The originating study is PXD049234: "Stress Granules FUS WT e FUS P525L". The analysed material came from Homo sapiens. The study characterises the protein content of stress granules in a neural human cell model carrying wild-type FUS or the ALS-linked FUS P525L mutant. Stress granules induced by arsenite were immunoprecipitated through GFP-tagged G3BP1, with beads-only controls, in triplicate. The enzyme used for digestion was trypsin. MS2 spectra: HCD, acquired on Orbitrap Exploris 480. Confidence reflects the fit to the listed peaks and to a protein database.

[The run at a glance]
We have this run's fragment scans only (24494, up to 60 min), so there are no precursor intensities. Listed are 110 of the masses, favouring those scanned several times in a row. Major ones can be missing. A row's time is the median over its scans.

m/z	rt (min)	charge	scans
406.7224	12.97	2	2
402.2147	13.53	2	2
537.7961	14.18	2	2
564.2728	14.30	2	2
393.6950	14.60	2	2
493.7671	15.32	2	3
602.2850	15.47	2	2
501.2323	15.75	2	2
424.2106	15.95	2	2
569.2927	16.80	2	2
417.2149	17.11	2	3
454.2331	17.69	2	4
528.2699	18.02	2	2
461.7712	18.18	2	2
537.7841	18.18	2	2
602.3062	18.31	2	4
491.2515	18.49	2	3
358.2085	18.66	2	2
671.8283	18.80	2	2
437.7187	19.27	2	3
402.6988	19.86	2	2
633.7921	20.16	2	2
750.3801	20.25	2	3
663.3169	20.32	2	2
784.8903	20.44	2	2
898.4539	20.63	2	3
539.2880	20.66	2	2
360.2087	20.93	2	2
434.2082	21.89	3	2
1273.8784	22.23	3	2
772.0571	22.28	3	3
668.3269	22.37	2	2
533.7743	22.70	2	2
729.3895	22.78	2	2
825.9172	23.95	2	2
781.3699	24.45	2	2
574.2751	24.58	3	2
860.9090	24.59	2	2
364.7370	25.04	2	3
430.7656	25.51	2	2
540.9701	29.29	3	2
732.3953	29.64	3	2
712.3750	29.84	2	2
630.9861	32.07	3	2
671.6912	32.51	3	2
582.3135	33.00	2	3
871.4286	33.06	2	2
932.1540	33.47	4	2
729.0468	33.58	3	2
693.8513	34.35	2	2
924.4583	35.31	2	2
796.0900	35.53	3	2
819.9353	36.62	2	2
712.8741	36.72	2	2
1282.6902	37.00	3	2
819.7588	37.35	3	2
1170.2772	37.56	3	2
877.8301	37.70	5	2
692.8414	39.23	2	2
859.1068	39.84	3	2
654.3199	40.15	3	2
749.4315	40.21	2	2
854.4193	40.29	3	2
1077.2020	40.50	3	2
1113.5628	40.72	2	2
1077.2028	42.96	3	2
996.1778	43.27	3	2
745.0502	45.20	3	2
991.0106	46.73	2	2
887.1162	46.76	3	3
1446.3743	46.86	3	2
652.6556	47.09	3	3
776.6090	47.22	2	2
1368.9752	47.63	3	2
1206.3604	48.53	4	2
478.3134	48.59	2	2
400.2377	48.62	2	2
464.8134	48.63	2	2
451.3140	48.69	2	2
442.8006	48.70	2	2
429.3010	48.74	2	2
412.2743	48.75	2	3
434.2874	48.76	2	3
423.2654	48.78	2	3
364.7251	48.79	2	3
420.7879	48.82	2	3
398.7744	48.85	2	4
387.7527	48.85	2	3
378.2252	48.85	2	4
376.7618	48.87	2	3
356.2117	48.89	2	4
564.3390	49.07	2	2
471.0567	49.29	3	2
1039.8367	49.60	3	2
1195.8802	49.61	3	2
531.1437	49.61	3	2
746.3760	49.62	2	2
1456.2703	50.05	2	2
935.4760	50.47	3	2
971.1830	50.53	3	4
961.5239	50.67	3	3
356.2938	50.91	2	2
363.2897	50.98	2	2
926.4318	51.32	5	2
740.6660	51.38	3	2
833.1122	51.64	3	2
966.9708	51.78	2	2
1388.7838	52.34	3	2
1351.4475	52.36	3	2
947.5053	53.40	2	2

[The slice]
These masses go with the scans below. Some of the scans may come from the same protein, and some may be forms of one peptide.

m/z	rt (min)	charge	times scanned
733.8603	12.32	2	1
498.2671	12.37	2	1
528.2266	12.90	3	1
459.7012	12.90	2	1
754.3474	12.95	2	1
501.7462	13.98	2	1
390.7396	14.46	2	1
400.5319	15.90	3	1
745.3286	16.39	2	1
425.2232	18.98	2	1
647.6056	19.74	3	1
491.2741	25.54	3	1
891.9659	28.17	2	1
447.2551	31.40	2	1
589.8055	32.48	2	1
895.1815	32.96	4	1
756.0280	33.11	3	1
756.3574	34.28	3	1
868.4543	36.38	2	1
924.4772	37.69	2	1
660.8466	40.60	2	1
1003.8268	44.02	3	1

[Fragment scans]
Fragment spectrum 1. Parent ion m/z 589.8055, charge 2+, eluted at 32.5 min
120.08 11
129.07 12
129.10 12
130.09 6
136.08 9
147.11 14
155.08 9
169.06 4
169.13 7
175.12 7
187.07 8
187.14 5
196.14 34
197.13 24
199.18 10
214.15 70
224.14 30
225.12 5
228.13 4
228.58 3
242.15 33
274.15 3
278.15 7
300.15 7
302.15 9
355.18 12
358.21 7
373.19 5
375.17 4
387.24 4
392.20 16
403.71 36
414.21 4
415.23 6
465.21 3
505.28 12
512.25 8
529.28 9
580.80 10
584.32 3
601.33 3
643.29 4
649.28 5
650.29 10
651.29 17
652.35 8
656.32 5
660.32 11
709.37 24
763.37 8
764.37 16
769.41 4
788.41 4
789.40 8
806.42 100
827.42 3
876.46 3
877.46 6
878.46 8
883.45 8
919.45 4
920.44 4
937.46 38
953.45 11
Interpretation: QIMPGFLNMK [almost certain, 99%]
Protein: Zinc finger CCCH domain-containing protein 7A (ZC3H7A, Q8IWR0)
Fragment annotation: imm. F 120.08, y1-H2O 129.10, y1-NH3 130.09, y1 147.11, internal PG 155.08, a2 214.15, b2-H2O 224.14, b2-NH3 225.12, internal LN 228.13, b2 242.15, y2 278.15, internal PGF 302.15, b3-H2O 355.18, b3 373.19, y3-NH3 375.17, y3 392.20, y7 2+ 403.71, internal PGFL 415.23, y4 505.28, internal PGFLN 529.28, precursor-H2O 2+ 580.80, y5 652.35, b6-H2O 656.32, internal PGFLNM 660.32, y6 709.37, b7-H2O 769.41, y7-NH3 789.40, y7 806.42, b8-H2O 883.45, y8-NH3 920.44, y8 937.46

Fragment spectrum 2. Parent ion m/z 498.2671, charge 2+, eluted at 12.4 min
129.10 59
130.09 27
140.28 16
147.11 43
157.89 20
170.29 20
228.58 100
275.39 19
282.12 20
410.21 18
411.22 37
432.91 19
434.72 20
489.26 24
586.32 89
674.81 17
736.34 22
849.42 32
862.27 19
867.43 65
Interpretation: SGHKPDNIK [almost certain, 99%]
Protein: ATP-dependent translocase ABCB1 (ABCB1, P08183)
Fragment annotation: y1-H2O 129.10, y1-NH3 130.09, y1 147.11, b3 282.12, b4 410.21, y4 489.26, y5 586.32, b7 736.34, b8 849.42

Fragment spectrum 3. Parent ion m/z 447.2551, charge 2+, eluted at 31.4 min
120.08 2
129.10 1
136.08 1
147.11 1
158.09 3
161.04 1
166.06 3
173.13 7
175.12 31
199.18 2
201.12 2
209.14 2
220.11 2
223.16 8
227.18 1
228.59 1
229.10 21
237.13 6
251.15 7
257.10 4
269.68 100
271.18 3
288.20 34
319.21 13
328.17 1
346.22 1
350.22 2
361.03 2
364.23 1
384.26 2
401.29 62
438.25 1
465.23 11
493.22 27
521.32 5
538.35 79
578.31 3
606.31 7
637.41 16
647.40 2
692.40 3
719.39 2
Interpretation: C[Pyro-carbamidomethyl]LVHILR [more likely than not, 75%] or other [less likely, 25%]
Protein: Zinc finger CCCH domain-containing protein 7A (ZC3H7A, Q8IWR0), if the peptide is right
Fragment annotation: y1-NH3 158.09, y1 175.12, internal IL-CO 199.18, internal VH-CO 209.14, internal HI-CO 223.16, internal IL 227.18, a2 229.10, internal VH 237.13, internal HI 251.15, b2 257.10, y4 2+ 269.68, y2-NH3 271.18, y2 288.20, y5 2+ 319.21, a3 328.17, internal LVH 350.22, internal HIL 364.23, y3-NH3 384.26, y3 401.29, precursor-H2O 2+ 438.25, a4 465.23, b4 493.22, y4-NH3 521.32, y4 538.35, a5 578.31, b5 606.31, y5 637.41, b6 719.39

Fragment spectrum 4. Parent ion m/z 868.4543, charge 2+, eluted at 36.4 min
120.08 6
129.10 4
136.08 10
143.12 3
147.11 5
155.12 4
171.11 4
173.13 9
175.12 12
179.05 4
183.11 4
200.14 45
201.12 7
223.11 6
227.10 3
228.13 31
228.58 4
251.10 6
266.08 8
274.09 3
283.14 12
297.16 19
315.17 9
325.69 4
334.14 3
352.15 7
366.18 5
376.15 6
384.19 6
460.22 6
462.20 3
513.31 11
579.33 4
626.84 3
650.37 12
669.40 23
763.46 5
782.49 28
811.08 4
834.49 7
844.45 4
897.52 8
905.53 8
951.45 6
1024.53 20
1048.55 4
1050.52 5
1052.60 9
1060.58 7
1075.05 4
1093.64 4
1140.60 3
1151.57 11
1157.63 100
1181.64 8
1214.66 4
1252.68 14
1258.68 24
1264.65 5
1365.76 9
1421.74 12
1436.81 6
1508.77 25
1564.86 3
Interpretation: NISYTPYDLPGNLLR [almost certain, 99%]
Protein: Leucine-rich repeat-containing protein 58 (LRRC58, Q96CX6)
Fragment annotation: imm. Y 136.08, internal IS-CO 173.13, y1 175.12, internal IS-H2O 183.11, a2 200.14, internal IS 201.12, internal SY-CO 223.11, b2 228.13, internal SY 251.10, b3-H2O 297.16, b3 315.17, internal SYT-H2O 334.14, internal SYT 352.15, internal PYD 376.15, b4-H2O 460.22, y10 2+ 579.33, y6 669.40, y7 782.49, y8 897.52, y9 1060.58, y10-NH3 1140.60, y10 1157.63, y11 1258.68, y12 1421.74, y13 1508.77
Likely interfering peptide: SSPGQTPEEGAQALAEFAALHGPALR [z=3] - y5 513.31, y6 650.37, y7 763.46, y8 834.49, y9 905.53, y10 1052.60, y11 1181.64, y12 1252.68, y13 1365.76, y14 1436.81, y15 1564.86

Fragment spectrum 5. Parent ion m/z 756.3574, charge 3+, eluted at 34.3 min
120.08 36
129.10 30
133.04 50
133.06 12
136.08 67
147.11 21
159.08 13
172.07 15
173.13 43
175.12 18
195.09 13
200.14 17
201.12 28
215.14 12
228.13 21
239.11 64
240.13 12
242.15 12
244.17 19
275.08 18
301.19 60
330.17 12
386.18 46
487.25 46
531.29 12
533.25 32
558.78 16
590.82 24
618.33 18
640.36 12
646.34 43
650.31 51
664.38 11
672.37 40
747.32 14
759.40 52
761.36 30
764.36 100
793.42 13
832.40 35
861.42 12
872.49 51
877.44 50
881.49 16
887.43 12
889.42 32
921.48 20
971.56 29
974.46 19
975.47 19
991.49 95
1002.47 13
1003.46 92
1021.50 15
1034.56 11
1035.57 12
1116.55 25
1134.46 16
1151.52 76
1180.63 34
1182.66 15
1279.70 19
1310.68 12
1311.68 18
Interpretation: THFFLN[Deamidated]AGNLC[Carbamidomethyl]NLNYGEGPK [almost certain, 99%]
Protein: Sorting and assembly machinery component 50 homolog (SAMM50, Q9Y512)
Fragment annotation: imm. F 120.08, y1-H2O 129.10, imm. C(cam) 133.04, imm. Y 136.08, y1 147.11, internal GN 172.07, internal NL-CO 200.14, internal NL 228.13, b2 239.11, y2 244.17, internal C[Carbamidomethyl]N 275.08, y3 301.19, b3 386.18, y5 487.25, b4 533.25, b10 2+ 558.78, b5 646.34, y6 650.31, b6 761.36, y7 764.36, b7 832.40, y8 877.44, b8 889.42, y9-NH3 974.46, a9 975.47, y9 991.49, b9 1003.46, b10 1116.55, y10 1151.52

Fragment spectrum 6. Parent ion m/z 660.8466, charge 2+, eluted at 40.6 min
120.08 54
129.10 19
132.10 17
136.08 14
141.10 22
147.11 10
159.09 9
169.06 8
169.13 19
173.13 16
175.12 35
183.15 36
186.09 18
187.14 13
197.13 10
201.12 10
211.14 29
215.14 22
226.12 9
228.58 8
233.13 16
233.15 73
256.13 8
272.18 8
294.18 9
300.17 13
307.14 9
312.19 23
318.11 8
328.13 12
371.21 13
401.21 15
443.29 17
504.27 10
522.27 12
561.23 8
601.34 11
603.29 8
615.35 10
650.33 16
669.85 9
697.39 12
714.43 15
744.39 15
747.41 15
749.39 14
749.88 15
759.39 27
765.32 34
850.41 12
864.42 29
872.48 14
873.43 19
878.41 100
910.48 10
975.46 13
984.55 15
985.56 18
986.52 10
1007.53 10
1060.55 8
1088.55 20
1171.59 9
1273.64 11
Interpretation: KMDADGFLPITL [almost certain, 99%]
Protein: La-related protein 1 (LARP1, Q6PKG0)
Fragment annotation: imm. F 120.08, y1 132.10, y2-H2O 215.14, y2 233.15, internal PIT-H2O 294.18, internal PIT 312.19, internal MDA 318.11, y4 443.29, b5 561.23, b7 765.32, a8 850.41, b8 878.41, b9 975.46, a10 1060.55, b10 1088.55, b11-H2O 1171.59

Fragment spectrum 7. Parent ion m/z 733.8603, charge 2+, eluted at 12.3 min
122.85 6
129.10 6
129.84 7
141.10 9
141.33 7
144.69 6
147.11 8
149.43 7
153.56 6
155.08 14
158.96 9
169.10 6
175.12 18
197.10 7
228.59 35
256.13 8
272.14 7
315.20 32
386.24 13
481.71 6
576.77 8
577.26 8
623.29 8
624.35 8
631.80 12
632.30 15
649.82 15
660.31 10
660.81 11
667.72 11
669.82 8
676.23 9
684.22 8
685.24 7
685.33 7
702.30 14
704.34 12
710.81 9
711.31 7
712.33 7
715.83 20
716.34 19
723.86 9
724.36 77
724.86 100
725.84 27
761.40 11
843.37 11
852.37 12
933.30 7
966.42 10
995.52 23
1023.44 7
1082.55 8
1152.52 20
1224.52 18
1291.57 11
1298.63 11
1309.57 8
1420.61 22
Interpretation: PASESPHHHTAPAK [almost certain, 99%]
Protein: Cystathionine beta-synthase (CBS, P35520)
Fragment annotation: y1-H2O 129.10, a2 141.10, y1 147.11, b2 169.10, b3 256.13, y3 315.20, y4 386.24, b11 2+ 576.77, y6 624.35, y12 2+ 649.82, b13 2+ 660.81, y13 2+ 685.33, precursor-H2O 2+ 724.86, y7 761.40, b8 843.37, y9 995.52, y10 1082.55, b11 1152.52, y12 1298.63

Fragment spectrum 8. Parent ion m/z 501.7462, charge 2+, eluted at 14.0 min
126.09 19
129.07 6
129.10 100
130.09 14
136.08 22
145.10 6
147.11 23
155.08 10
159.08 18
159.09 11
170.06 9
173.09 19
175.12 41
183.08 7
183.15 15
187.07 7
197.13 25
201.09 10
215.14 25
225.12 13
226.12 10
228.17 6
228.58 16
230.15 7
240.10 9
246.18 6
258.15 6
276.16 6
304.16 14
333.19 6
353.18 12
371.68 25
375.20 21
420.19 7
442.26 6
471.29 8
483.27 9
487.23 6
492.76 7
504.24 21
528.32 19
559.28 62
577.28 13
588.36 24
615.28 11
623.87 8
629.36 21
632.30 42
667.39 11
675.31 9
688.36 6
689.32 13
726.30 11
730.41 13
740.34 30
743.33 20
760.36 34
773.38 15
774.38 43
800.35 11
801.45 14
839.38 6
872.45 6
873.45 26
Interpretation: ELQQEAER [almost certain, 99%]
Protein: Centriole and centriolar satellite protein OFD1 (OFD1, O75665)
Fragment annotation: y1 175.12, a2 215.14, b2-H2O 225.12, y2 304.16, b3-H2O 353.18, y6-H2O 2+ 371.68, y3 375.20, y4 504.24, y5-NH3 615.28, y5 632.30, y6-NH3 743.33, y6 760.36, y7 873.45

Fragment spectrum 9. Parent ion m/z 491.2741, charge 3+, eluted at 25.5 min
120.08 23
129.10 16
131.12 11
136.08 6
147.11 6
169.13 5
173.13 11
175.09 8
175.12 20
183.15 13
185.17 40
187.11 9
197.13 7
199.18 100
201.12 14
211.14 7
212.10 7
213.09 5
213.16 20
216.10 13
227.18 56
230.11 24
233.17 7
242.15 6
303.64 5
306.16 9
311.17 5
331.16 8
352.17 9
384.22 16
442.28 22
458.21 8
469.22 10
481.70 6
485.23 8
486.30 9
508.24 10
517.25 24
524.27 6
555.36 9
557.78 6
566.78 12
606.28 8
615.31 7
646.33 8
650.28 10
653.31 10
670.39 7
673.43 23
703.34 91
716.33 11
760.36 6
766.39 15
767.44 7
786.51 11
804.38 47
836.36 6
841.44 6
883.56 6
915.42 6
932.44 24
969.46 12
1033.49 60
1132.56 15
Interpretation: ILIVTQTPHYMR [almost certain, 99%]
Protein: La-related protein 1 (LARP1, Q6PKG0)
Fragment annotation: imm. Y 136.08, internal VT-CO 173.13, y1 175.12, internal IV-CO 185.17, a2 199.18, internal VT 201.12, internal TQ-H2O 212.10, internal IV 213.16, b2 227.18, internal TQ 230.11, y4 2+ 303.64, y2 306.16, internal TQT 331.16, y5 2+ 352.17, y7-NH3 2+ 458.21, y3 469.22, y8-H2O 2+ 508.24, y8 2+ 517.25, y9-H2O 2+ 557.78, y9 2+ 566.78, y4 606.28, y5 703.34, y6 804.38, y7-NH3 915.42, y7 932.44, y8 1033.49, y9 1132.56

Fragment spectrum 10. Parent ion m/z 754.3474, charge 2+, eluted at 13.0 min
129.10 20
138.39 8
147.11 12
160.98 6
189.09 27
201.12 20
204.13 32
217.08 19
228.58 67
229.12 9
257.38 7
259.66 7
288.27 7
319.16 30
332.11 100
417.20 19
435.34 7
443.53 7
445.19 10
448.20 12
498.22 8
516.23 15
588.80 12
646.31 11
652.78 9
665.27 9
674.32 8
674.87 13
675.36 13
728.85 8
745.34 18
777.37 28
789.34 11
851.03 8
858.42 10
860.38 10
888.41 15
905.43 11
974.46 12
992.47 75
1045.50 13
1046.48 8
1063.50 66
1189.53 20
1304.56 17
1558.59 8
Interpretation: SEDIASQSNKEN[Deamidated]GK [almost certain, 99%]
Protein: Zinc finger CCCH domain-containing protein 7A (ZC3H7A, Q8IWR0)
Fragment annotation: y1-H2O 129.10, y1 147.11, a2 189.09, internal DI-CO 201.12, y2 204.13, b2 217.08, internal DI 229.12, y3 319.16, b3 332.11, a4 417.20, b4 445.19, y4 448.20, b5-H2O 498.22, b5 516.23, y11 2+ 588.80, y12 2+ 646.31, b12 2+ 652.78, precursor-H2O 2+ 745.34, y7 777.37, y8-NH3 888.41, y8 905.43, y9-H2O 974.46, y9 992.47, y10-H2O 1045.50, y10-NH3 1046.48, y10 1063.50, b11 1189.53, b12 1304.56

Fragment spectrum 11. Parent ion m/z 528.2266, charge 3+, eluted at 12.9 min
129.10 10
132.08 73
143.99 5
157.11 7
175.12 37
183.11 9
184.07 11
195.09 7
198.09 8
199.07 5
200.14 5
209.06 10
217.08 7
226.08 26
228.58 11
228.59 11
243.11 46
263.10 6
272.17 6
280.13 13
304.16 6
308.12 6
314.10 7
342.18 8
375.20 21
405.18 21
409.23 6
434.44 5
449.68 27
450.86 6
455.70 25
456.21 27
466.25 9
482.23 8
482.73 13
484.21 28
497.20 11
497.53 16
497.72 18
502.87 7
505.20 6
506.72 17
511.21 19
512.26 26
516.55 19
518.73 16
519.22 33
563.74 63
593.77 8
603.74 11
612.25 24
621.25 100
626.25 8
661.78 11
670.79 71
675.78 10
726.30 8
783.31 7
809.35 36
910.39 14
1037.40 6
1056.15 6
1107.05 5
Interpretation: NQVDSETHC[Carbamidomethyl]HAER [almost certain, 99%]
Protein: DNA dC->dU-editing enzyme APOBEC-3C (APOBEC3C, Q9NRW3)
Fragment annotation: y1-H2O 157.11, y1 175.12, internal SE-H2O 199.07, internal SE 217.08, b2-NH3 226.08, b2 243.11, y2 304.16, b3 342.18, y3 375.20, y6 2+ 405.18, y7 2+ 455.70, y7 2+ M+1 456.21, y4 512.26, y9 2+ 563.74, y10-H2O 2+ 612.25, y10 2+ 621.25, y11-H2O 2+ 661.78, y11 2+ 670.79, y12-NH3 2+ 726.30, y6 809.35, y7 910.39

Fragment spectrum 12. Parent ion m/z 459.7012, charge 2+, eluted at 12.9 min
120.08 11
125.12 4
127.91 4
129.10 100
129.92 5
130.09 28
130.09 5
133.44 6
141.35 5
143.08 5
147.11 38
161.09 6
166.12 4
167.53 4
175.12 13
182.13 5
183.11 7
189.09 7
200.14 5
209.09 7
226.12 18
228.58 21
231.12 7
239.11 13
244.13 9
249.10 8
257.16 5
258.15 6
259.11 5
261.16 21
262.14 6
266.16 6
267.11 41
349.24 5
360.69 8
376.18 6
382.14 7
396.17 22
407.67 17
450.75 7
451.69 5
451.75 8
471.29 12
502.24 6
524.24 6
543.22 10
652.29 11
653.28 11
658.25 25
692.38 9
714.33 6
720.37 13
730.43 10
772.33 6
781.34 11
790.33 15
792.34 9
Interpretation: HEFEDNK [almost certain, 99%]
Protein: Zinc finger CCCH domain-containing protein 7A (ZC3H7A, Q8IWR0)
Fragment annotation: imm. F 120.08, y1-H2O 129.10, y1-NH3 130.09, y1 147.11, a2 239.11, y2-NH3 244.13, b2-H2O 249.10, y2 261.16, b2 267.11, y3 376.18, b3-H2O 396.17, b4 543.22, y5 652.29, b5 658.25, y6 781.34

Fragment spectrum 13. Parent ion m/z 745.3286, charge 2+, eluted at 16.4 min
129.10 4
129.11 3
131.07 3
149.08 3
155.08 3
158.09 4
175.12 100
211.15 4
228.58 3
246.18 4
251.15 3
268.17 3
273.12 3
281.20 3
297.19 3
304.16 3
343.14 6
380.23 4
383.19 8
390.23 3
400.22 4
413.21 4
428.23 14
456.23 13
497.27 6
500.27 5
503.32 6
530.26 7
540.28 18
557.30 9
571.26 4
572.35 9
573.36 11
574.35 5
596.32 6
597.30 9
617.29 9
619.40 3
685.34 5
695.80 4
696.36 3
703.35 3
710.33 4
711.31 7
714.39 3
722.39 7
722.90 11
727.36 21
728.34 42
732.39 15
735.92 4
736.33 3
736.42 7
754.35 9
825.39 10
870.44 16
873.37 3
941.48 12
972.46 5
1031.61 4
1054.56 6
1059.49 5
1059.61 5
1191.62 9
Interpretation: VGNC[Carbamidomethyl]SFAHSPEER [almost certain, 99%]
Protein: Zinc finger CCCH domain-containing protein 7A (ZC3H7A, Q8IWR0) (or a close relative)
Fragment annotation: a2 129.10, imm. R 129.11, y1-NH3 158.09, y1 175.12, y2 304.16, y4 530.26, y5 617.29, y12 2+ 695.80, precursor-H2O 2+ 736.33, y6 754.35, y7 825.39, b8 873.37, y8 972.46, y9 1059.49

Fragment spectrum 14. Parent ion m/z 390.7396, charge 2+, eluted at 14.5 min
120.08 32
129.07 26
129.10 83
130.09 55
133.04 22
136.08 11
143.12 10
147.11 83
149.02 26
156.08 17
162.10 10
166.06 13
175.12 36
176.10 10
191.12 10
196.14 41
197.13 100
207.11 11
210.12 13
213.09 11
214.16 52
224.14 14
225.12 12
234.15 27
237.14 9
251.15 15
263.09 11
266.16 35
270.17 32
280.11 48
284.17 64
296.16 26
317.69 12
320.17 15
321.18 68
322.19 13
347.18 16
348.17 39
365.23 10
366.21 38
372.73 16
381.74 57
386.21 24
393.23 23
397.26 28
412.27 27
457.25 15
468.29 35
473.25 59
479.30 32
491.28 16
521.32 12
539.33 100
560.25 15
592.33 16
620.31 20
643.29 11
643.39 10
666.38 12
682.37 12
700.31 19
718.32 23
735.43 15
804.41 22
Interpretation: QIAAIHK [almost certain, 99%]
Protein: Structural maintenance of chromosomes protein 3 (SMC3, Q9UQE7)
Fragment annotation: y1-H2O 129.10, y1-NH3 130.09, y1 147.11, a2 214.16, b2-H2O 224.14, b2-NH3 225.12, y2-H2O 266.16, y5 2+ 270.17, y2 284.17, b3-NH3 296.16, b6 2+ 317.69, b4-H2O 366.21, precursor-H2O 2+ 381.74, internal AAIH 393.23, y3 397.26, y4 468.29, b5-H2O 479.30, y5 539.33
Likely interfering peptide: QVHPDTGISSK [z=3] - y2 234.15, y3 321.18, y5 491.28, y6 592.33, y8 804.41

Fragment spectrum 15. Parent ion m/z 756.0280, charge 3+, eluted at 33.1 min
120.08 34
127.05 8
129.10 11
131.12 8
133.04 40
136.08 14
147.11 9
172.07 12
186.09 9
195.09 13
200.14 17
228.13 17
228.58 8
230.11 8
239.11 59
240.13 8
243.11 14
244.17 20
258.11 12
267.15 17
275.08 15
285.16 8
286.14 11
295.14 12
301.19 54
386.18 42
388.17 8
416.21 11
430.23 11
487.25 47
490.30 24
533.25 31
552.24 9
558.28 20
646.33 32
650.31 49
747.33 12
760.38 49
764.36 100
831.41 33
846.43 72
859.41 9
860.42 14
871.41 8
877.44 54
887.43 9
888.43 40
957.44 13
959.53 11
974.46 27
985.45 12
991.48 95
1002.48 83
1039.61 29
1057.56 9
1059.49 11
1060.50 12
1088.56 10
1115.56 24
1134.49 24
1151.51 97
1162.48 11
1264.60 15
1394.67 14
Relative to scan 5, this peptide measures about 0.99 Da lighter. Recurring here: scan 5's y2, y3, y5, y6, y7, y8, y9 and y10. Shifted by that mass: that scan's b6 to 760.38, b7 to 831.41, b8 to 888.43, b9 to 1002.48, b10 to 1115.56.
Interpretation: THFFLNAGNLC[Carbamidomethyl]NLNYGEGPK [almost certain, 99%]
Protein: Sorting and assembly machinery component 50 homolog (SAMM50, Q9Y512)
Fragment annotation: imm. F 120.08, y1-H2O 129.10, imm. C(cam) 133.04, imm. Y 136.08, y1 147.11, internal GN 172.07, internal NA 186.09, internal LN-CO 200.14, internal LN 228.13, b2 239.11, internal NAG 243.11, y2 244.17, internal C[Carbamidomethyl]N 275.08, internal GNL 285.16, y3 301.19, b3 386.18, internal NLC[Carbamidomethyl] 388.17, b7 2+ 416.21, y4 430.23, y5 487.25, b4 533.25, b10 2+ 558.28, b5 646.33, y6 650.31, y7-NH3 747.33, b6 760.38, y7 764.36, b7 831.41, y8-NH3 860.42, b8-NH3 871.41, y8 877.44, b8 888.43, y9-NH3 974.46, b9-NH3 985.45, y9 991.48, b9 1002.48, b10 1115.56, y10-NH3 1134.49, y10 1151.51, y11 1264.60
Likely interfering peptide: FFQELPGSDPVFK [z=2] - b2 295.14, y4 490.30, b4 552.24, y8 846.43, y10 1088.56

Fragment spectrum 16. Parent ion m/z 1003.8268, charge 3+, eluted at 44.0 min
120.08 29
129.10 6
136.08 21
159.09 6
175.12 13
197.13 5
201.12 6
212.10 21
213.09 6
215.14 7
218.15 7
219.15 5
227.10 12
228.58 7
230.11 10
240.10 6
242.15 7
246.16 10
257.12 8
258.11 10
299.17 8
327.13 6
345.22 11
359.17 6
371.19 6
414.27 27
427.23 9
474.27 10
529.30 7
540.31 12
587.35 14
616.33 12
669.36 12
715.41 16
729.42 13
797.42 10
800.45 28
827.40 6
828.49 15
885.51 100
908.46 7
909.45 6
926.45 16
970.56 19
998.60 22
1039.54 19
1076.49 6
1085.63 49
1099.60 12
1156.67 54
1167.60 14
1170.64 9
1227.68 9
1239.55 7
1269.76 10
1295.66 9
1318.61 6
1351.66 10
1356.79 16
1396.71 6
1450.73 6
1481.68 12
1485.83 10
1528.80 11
Interpretation: ELPEPLFTDEFYPNFAEGIALSDPVAK [highly likely, 90%]
Protein: Breakpoint cluster region protein (BCR, P11274)
Fragment annotation: imm. F 120.08, y1-H2O 129.10, imm. Y 136.08, y2-NH3 201.12, a2 215.14, y2 218.15, internal AEG-H2O 240.10, internal GIA 242.15, internal AEG 258.11, internal AEGI 371.19, y4 414.27, y5 529.30, y6 616.33, y7 729.42, y8 800.45, y10 970.56, y11 1099.60, y12 1170.64, b11 1318.61, b12 1481.68, y15 1528.80
Likely interfering peptide: VAQQLEQELQQTQESLASLGLQLEVAR [z=3] - y1 175.12, y2 246.16, b3 299.17, y3 345.22, b4 427.23, y4 474.27, b5 540.31, y5 587.35, b6 669.36, y6 715.41, b7 797.42, y7 828.49, y8 885.51, b8 926.45, y9 998.60, b9 1039.54, y10 1085.63, y11 1156.67, b10 1167.60, y12 1269.76, b11 1295.66, y13 1356.79, b12 1396.71, y14 1485.83

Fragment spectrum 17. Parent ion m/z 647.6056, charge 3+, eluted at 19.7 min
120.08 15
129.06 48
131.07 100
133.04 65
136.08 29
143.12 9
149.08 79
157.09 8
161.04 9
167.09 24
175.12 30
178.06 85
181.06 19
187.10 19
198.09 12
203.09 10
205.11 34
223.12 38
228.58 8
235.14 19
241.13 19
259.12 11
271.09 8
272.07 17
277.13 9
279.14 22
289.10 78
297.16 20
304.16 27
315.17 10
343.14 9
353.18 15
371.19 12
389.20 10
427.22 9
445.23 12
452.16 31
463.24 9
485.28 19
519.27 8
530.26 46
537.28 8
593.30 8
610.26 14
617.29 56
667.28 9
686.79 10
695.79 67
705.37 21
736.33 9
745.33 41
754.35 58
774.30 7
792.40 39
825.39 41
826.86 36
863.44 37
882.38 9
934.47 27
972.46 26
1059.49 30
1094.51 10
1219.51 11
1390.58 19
Against scan 13, the neutral mass is about 451.15 Da heavier. Recurring here: scan 13's y2, y4, y5, y6, y7, y8, y9 and y12 2+.
Interpretation: C[Carbamidomethyl]QYVGNC[Carbamidomethyl]SFAHSPEER [almost certain, 99%]
Protein: Zinc finger CCCH domain-containing protein 7A (ZC3H7A, Q8IWR0) (or a close relative)
Fragment annotation: imm. F 120.08, a1 133.04, imm. Y 136.08, y1 175.12, b2-H2O 271.09, b2-NH3 272.07, b2 289.10, y2 304.16, b3 452.16, y4 530.26, y10 2+ 610.26, y5 617.29, y11 2+ 667.28, y12-H2O 2+ 686.79, y12 2+ 695.79, y13 2+ 745.33, y6 754.35, y7 825.39, y14 2+ 826.86, y15-NH3 2+ 882.38, y8 972.46, y9 1059.49, y10 1219.51, y12 1390.58

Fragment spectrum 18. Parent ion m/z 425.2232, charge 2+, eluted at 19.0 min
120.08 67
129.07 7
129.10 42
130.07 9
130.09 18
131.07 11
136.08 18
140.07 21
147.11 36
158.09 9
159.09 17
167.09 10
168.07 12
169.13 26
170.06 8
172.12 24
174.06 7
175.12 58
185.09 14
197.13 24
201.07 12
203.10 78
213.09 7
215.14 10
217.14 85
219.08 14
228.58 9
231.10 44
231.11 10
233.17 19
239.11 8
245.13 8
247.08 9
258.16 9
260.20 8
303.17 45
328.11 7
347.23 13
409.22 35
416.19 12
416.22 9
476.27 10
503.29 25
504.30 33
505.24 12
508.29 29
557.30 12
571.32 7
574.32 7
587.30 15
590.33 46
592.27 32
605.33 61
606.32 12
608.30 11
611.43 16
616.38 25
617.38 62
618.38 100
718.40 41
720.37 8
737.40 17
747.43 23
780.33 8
Interpretation: MIEESLK [almost certain, 99%]
Protein: Centriole and centriolar satellite protein OFD1 (OFD1, O75665)
Fragment annotation: y1-H2O 129.10, y1-NH3 130.09, y1 147.11, a2 217.14, b2 245.13, y2 260.20, y3 347.23, precursor-H2O 2+ 416.22, y4 476.27, y5-H2O 587.30, y6 718.40

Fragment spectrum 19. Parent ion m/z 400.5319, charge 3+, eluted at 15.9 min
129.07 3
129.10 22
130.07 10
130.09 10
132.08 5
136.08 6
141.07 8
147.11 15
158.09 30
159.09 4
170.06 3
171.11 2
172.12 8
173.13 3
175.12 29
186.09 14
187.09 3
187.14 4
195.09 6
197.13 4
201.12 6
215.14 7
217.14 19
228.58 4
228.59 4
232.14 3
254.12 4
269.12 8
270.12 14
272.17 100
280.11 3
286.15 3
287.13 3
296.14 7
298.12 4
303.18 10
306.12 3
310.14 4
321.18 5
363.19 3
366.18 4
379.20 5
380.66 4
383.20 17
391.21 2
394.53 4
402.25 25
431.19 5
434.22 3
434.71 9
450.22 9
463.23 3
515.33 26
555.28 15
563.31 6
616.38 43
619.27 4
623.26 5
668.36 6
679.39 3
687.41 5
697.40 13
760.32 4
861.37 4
Interpretation: QWQGHISSEK [highly likely, 90%]
Protein: Zinc finger CCCH domain-containing protein 7A (ZC3H7A, Q8IWR0)
Fragment annotation: y1-H2O 129.10, y1-NH3 130.09, y1 147.11, imm. W 159.09, b2-NH3 298.12, b5-H2O 2+ 310.14, y3 363.19, y7 2+ 379.20, precursor-H2O 3+ 394.53, y8-H2O 2+ 434.22, y8-NH3 2+ 434.71, y4 450.22, y5 563.31, b5-H2O 619.27

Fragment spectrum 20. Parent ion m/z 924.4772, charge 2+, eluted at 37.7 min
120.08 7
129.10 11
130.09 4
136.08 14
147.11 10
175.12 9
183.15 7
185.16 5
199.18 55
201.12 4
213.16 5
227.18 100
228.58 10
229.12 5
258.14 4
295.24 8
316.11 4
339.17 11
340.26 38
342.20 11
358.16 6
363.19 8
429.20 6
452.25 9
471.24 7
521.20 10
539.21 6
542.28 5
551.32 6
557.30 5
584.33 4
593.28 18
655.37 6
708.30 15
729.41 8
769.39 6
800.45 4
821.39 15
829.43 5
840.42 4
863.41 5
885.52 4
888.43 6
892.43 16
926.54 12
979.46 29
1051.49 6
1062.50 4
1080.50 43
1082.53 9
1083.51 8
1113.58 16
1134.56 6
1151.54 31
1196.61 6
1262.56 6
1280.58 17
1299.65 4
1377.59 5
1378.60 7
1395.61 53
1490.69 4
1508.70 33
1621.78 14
Interpretation: ILLLDEATSALDTESEK [almost certain, 99%]
Protein: ATP-dependent translocase ABCB1 (ABCB1, P08183) (or a close relative)
Fragment annotation: y1-H2O 129.10, y1-NH3 130.09, y1 147.11, a2 199.18, internal LD-CO 201.12, b2 227.18, internal LD 229.12, y2-H2O 258.14, internal DEA 316.11, b3 340.26, internal LLD 342.20, internal LDE 358.16, y3 363.19, internal LDEA 429.20, internal LLDE 471.24, y5 593.28, y6 708.30, y7 821.39, y8 892.43, y9 979.46, y10-H2O 1062.50, y10 1080.50, y11 1151.54, y12-H2O 1262.56, y12 1280.58, y13-NH3 1378.60, y13 1395.61, y14-H2O 1490.69, y14 1508.70, y15 1621.78

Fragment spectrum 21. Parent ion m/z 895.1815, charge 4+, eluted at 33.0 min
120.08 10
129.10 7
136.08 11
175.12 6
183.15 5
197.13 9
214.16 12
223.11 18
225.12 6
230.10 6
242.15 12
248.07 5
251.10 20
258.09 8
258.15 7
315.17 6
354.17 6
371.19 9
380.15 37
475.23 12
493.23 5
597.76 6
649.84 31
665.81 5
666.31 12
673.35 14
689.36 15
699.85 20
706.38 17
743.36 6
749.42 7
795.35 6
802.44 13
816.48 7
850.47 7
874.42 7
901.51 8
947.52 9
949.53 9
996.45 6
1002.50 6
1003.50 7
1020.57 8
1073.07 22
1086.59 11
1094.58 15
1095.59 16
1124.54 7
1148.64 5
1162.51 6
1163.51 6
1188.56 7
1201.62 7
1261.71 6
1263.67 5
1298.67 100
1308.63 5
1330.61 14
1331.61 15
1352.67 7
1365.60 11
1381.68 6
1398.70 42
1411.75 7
Interpretation: QLEMGGLSPAGDMSHVDAAAAAVPLSYQHPSVDQK [about even, 60%] or other [about even, 40%]
Protein: Centriole and centriolar satellite protein OFD1 (OFD1, O75665), if the peptide is right
Fragment annotation: y1-H2O 129.10, imm. Y 136.08, a2 214.16, b2-NH3 225.12, b2 242.15, y2-NH3 258.15, internal GGLS 315.17, b3-NH3 354.17, b3 371.19, y6 673.35, y12 2+ 699.85, b21-H2O 2+ 996.45, y10 1188.56, y27 2+ 1381.68, y12 1398.70

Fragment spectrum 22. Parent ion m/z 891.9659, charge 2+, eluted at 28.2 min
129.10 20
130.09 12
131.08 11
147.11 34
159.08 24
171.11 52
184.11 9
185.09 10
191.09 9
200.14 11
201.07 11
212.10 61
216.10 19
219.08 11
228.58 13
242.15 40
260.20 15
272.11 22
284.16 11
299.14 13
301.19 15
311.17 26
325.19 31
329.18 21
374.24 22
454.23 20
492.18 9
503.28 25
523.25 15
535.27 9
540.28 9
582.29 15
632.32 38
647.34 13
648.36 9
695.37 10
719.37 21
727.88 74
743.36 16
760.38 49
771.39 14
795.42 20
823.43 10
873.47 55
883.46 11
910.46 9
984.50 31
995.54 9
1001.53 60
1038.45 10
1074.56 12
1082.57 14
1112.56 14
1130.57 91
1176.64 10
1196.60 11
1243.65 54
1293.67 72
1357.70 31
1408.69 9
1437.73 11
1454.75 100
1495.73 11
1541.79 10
Interpretation: LGASPNLEQLQEENLK [almost certain, 99%]
Protein: Arginine--tRNA ligase, cytoplasmic (RARS1, P54136)
Fragment annotation: y1-H2O 129.10, y1-NH3 130.09, internal AS-CO 131.08, y1 147.11, internal AS 159.08, b2 171.11, internal PN-CO 184.11, internal SP 185.09, internal PN 212.10, internal GAS 216.10, b3 242.15, y2 260.20, internal SPN 299.14, a4 301.19, b4-H2O 311.17, internal PNL 325.19, b4 329.18, y3 374.24, internal PNLE 454.23, y4 503.28, b6-NH3 523.25, b6 540.28, internal PNLEQ 582.29, y5 632.32, internal PNLEQL 695.37, y12-NH3 2+ 719.37, y12 2+ 727.88, y6-NH3 743.36, y6 760.38, y13 2+ 771.39, y7 873.47, b9 910.46, y8-NH3 984.50, y8 1001.53, y9-H2O 1112.56, y9 1130.57, y10 1243.65, y11 1357.70, y12-NH3 1437.73, y12 1454.75, y13 1541.79

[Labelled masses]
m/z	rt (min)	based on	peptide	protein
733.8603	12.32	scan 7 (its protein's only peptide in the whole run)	PASESPHHHTAPAK	CBS (rests on one peptide)
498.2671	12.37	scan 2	SGHKPDNIK	ABCB1
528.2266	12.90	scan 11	NQVDSETHC[Carbamidomethyl]HAER	APOBEC3C
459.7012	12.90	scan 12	HEFEDNK	ZC3H7A
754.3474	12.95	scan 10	SEDIASQSNKEN[Deamidated]GK	ZC3H7A
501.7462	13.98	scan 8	ELQQEAER	OFD1
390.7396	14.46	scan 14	QIAAIHK	SMC3
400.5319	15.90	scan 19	QWQGHISSEK	ZC3H7A
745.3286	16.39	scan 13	VGNC[Carbamidomethyl]SFAHSPEER	ZC3H7A (or a close relative)
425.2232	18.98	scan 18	MIEESLK	OFD1
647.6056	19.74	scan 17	C[Carbamidomethyl]QYVGNC[Carbamidomethyl]SFAHSPEER	ZC3H7A (or a close relative)
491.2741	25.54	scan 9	ILIVTQTPHYMR	LARP1
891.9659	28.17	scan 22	LGASPNLEQLQEENLK	RARS1
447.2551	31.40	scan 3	C[Pyro-carbamidomethyl]LVHILR (uncertain)	ZC3H7A, if the peptide is right
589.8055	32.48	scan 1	QIMPGFLNMK	ZC3H7A
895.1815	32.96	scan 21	QLEMGGLSPAGDMSHVDAAAAAVPLSYQHPSVDQK (uncertain)	OFD1, if the peptide is right
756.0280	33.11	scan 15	THFFLNAGNLC[Carbamidomethyl]NLNYGEGPK	SAMM50
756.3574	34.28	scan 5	THFFLN[Deamidated]AGNLC[Carbamidomethyl]NLNYGEGPK	SAMM50
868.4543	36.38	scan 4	NISYTPYDLPGNLLR	LRRC58
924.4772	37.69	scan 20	ILLLDEATSALDTESEK	ABCB1 (or a close relative)
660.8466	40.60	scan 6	KMDADGFLPITL	LARP1
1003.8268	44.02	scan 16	ELPEPLFTDEFYPNFAEGIALSDPVAK	BCR

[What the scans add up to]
- Scans 1, 10, 12, 13, 17 and 19: 6 peptides of Zinc finger CCCH domain-containing protein 7A (ZC3H7A, Q8IWR0). These scans cover residues 601-607, 698-707, 784-799, 829-842 and 871-880 of its 971 residues. 2 of the peptides could also come from a close relative. Scan 3 may belong here too.
- Scans 2 and 20: 2 peptides of ATP-dependent translocase ABCB1 (ABCB1, P08183). These scans cover residues 381-389 and 1196-1212 of its 1280 residues. 1 of the peptides could also come from a close relative.
- Scans 6 and 9: 2 peptides of La-related protein 1 (LARP1, Q6PKG0). These scans cover residues 429-440 and 643-654 of its 1096 residues.
- Scans 8 and 18: 2 peptides of Centriole and centriolar satellite protein OFD1 (OFD1, O75665). These scans cover residues 637-644 and 921-927 of its 1012 residues. Scan 21 may belong here too.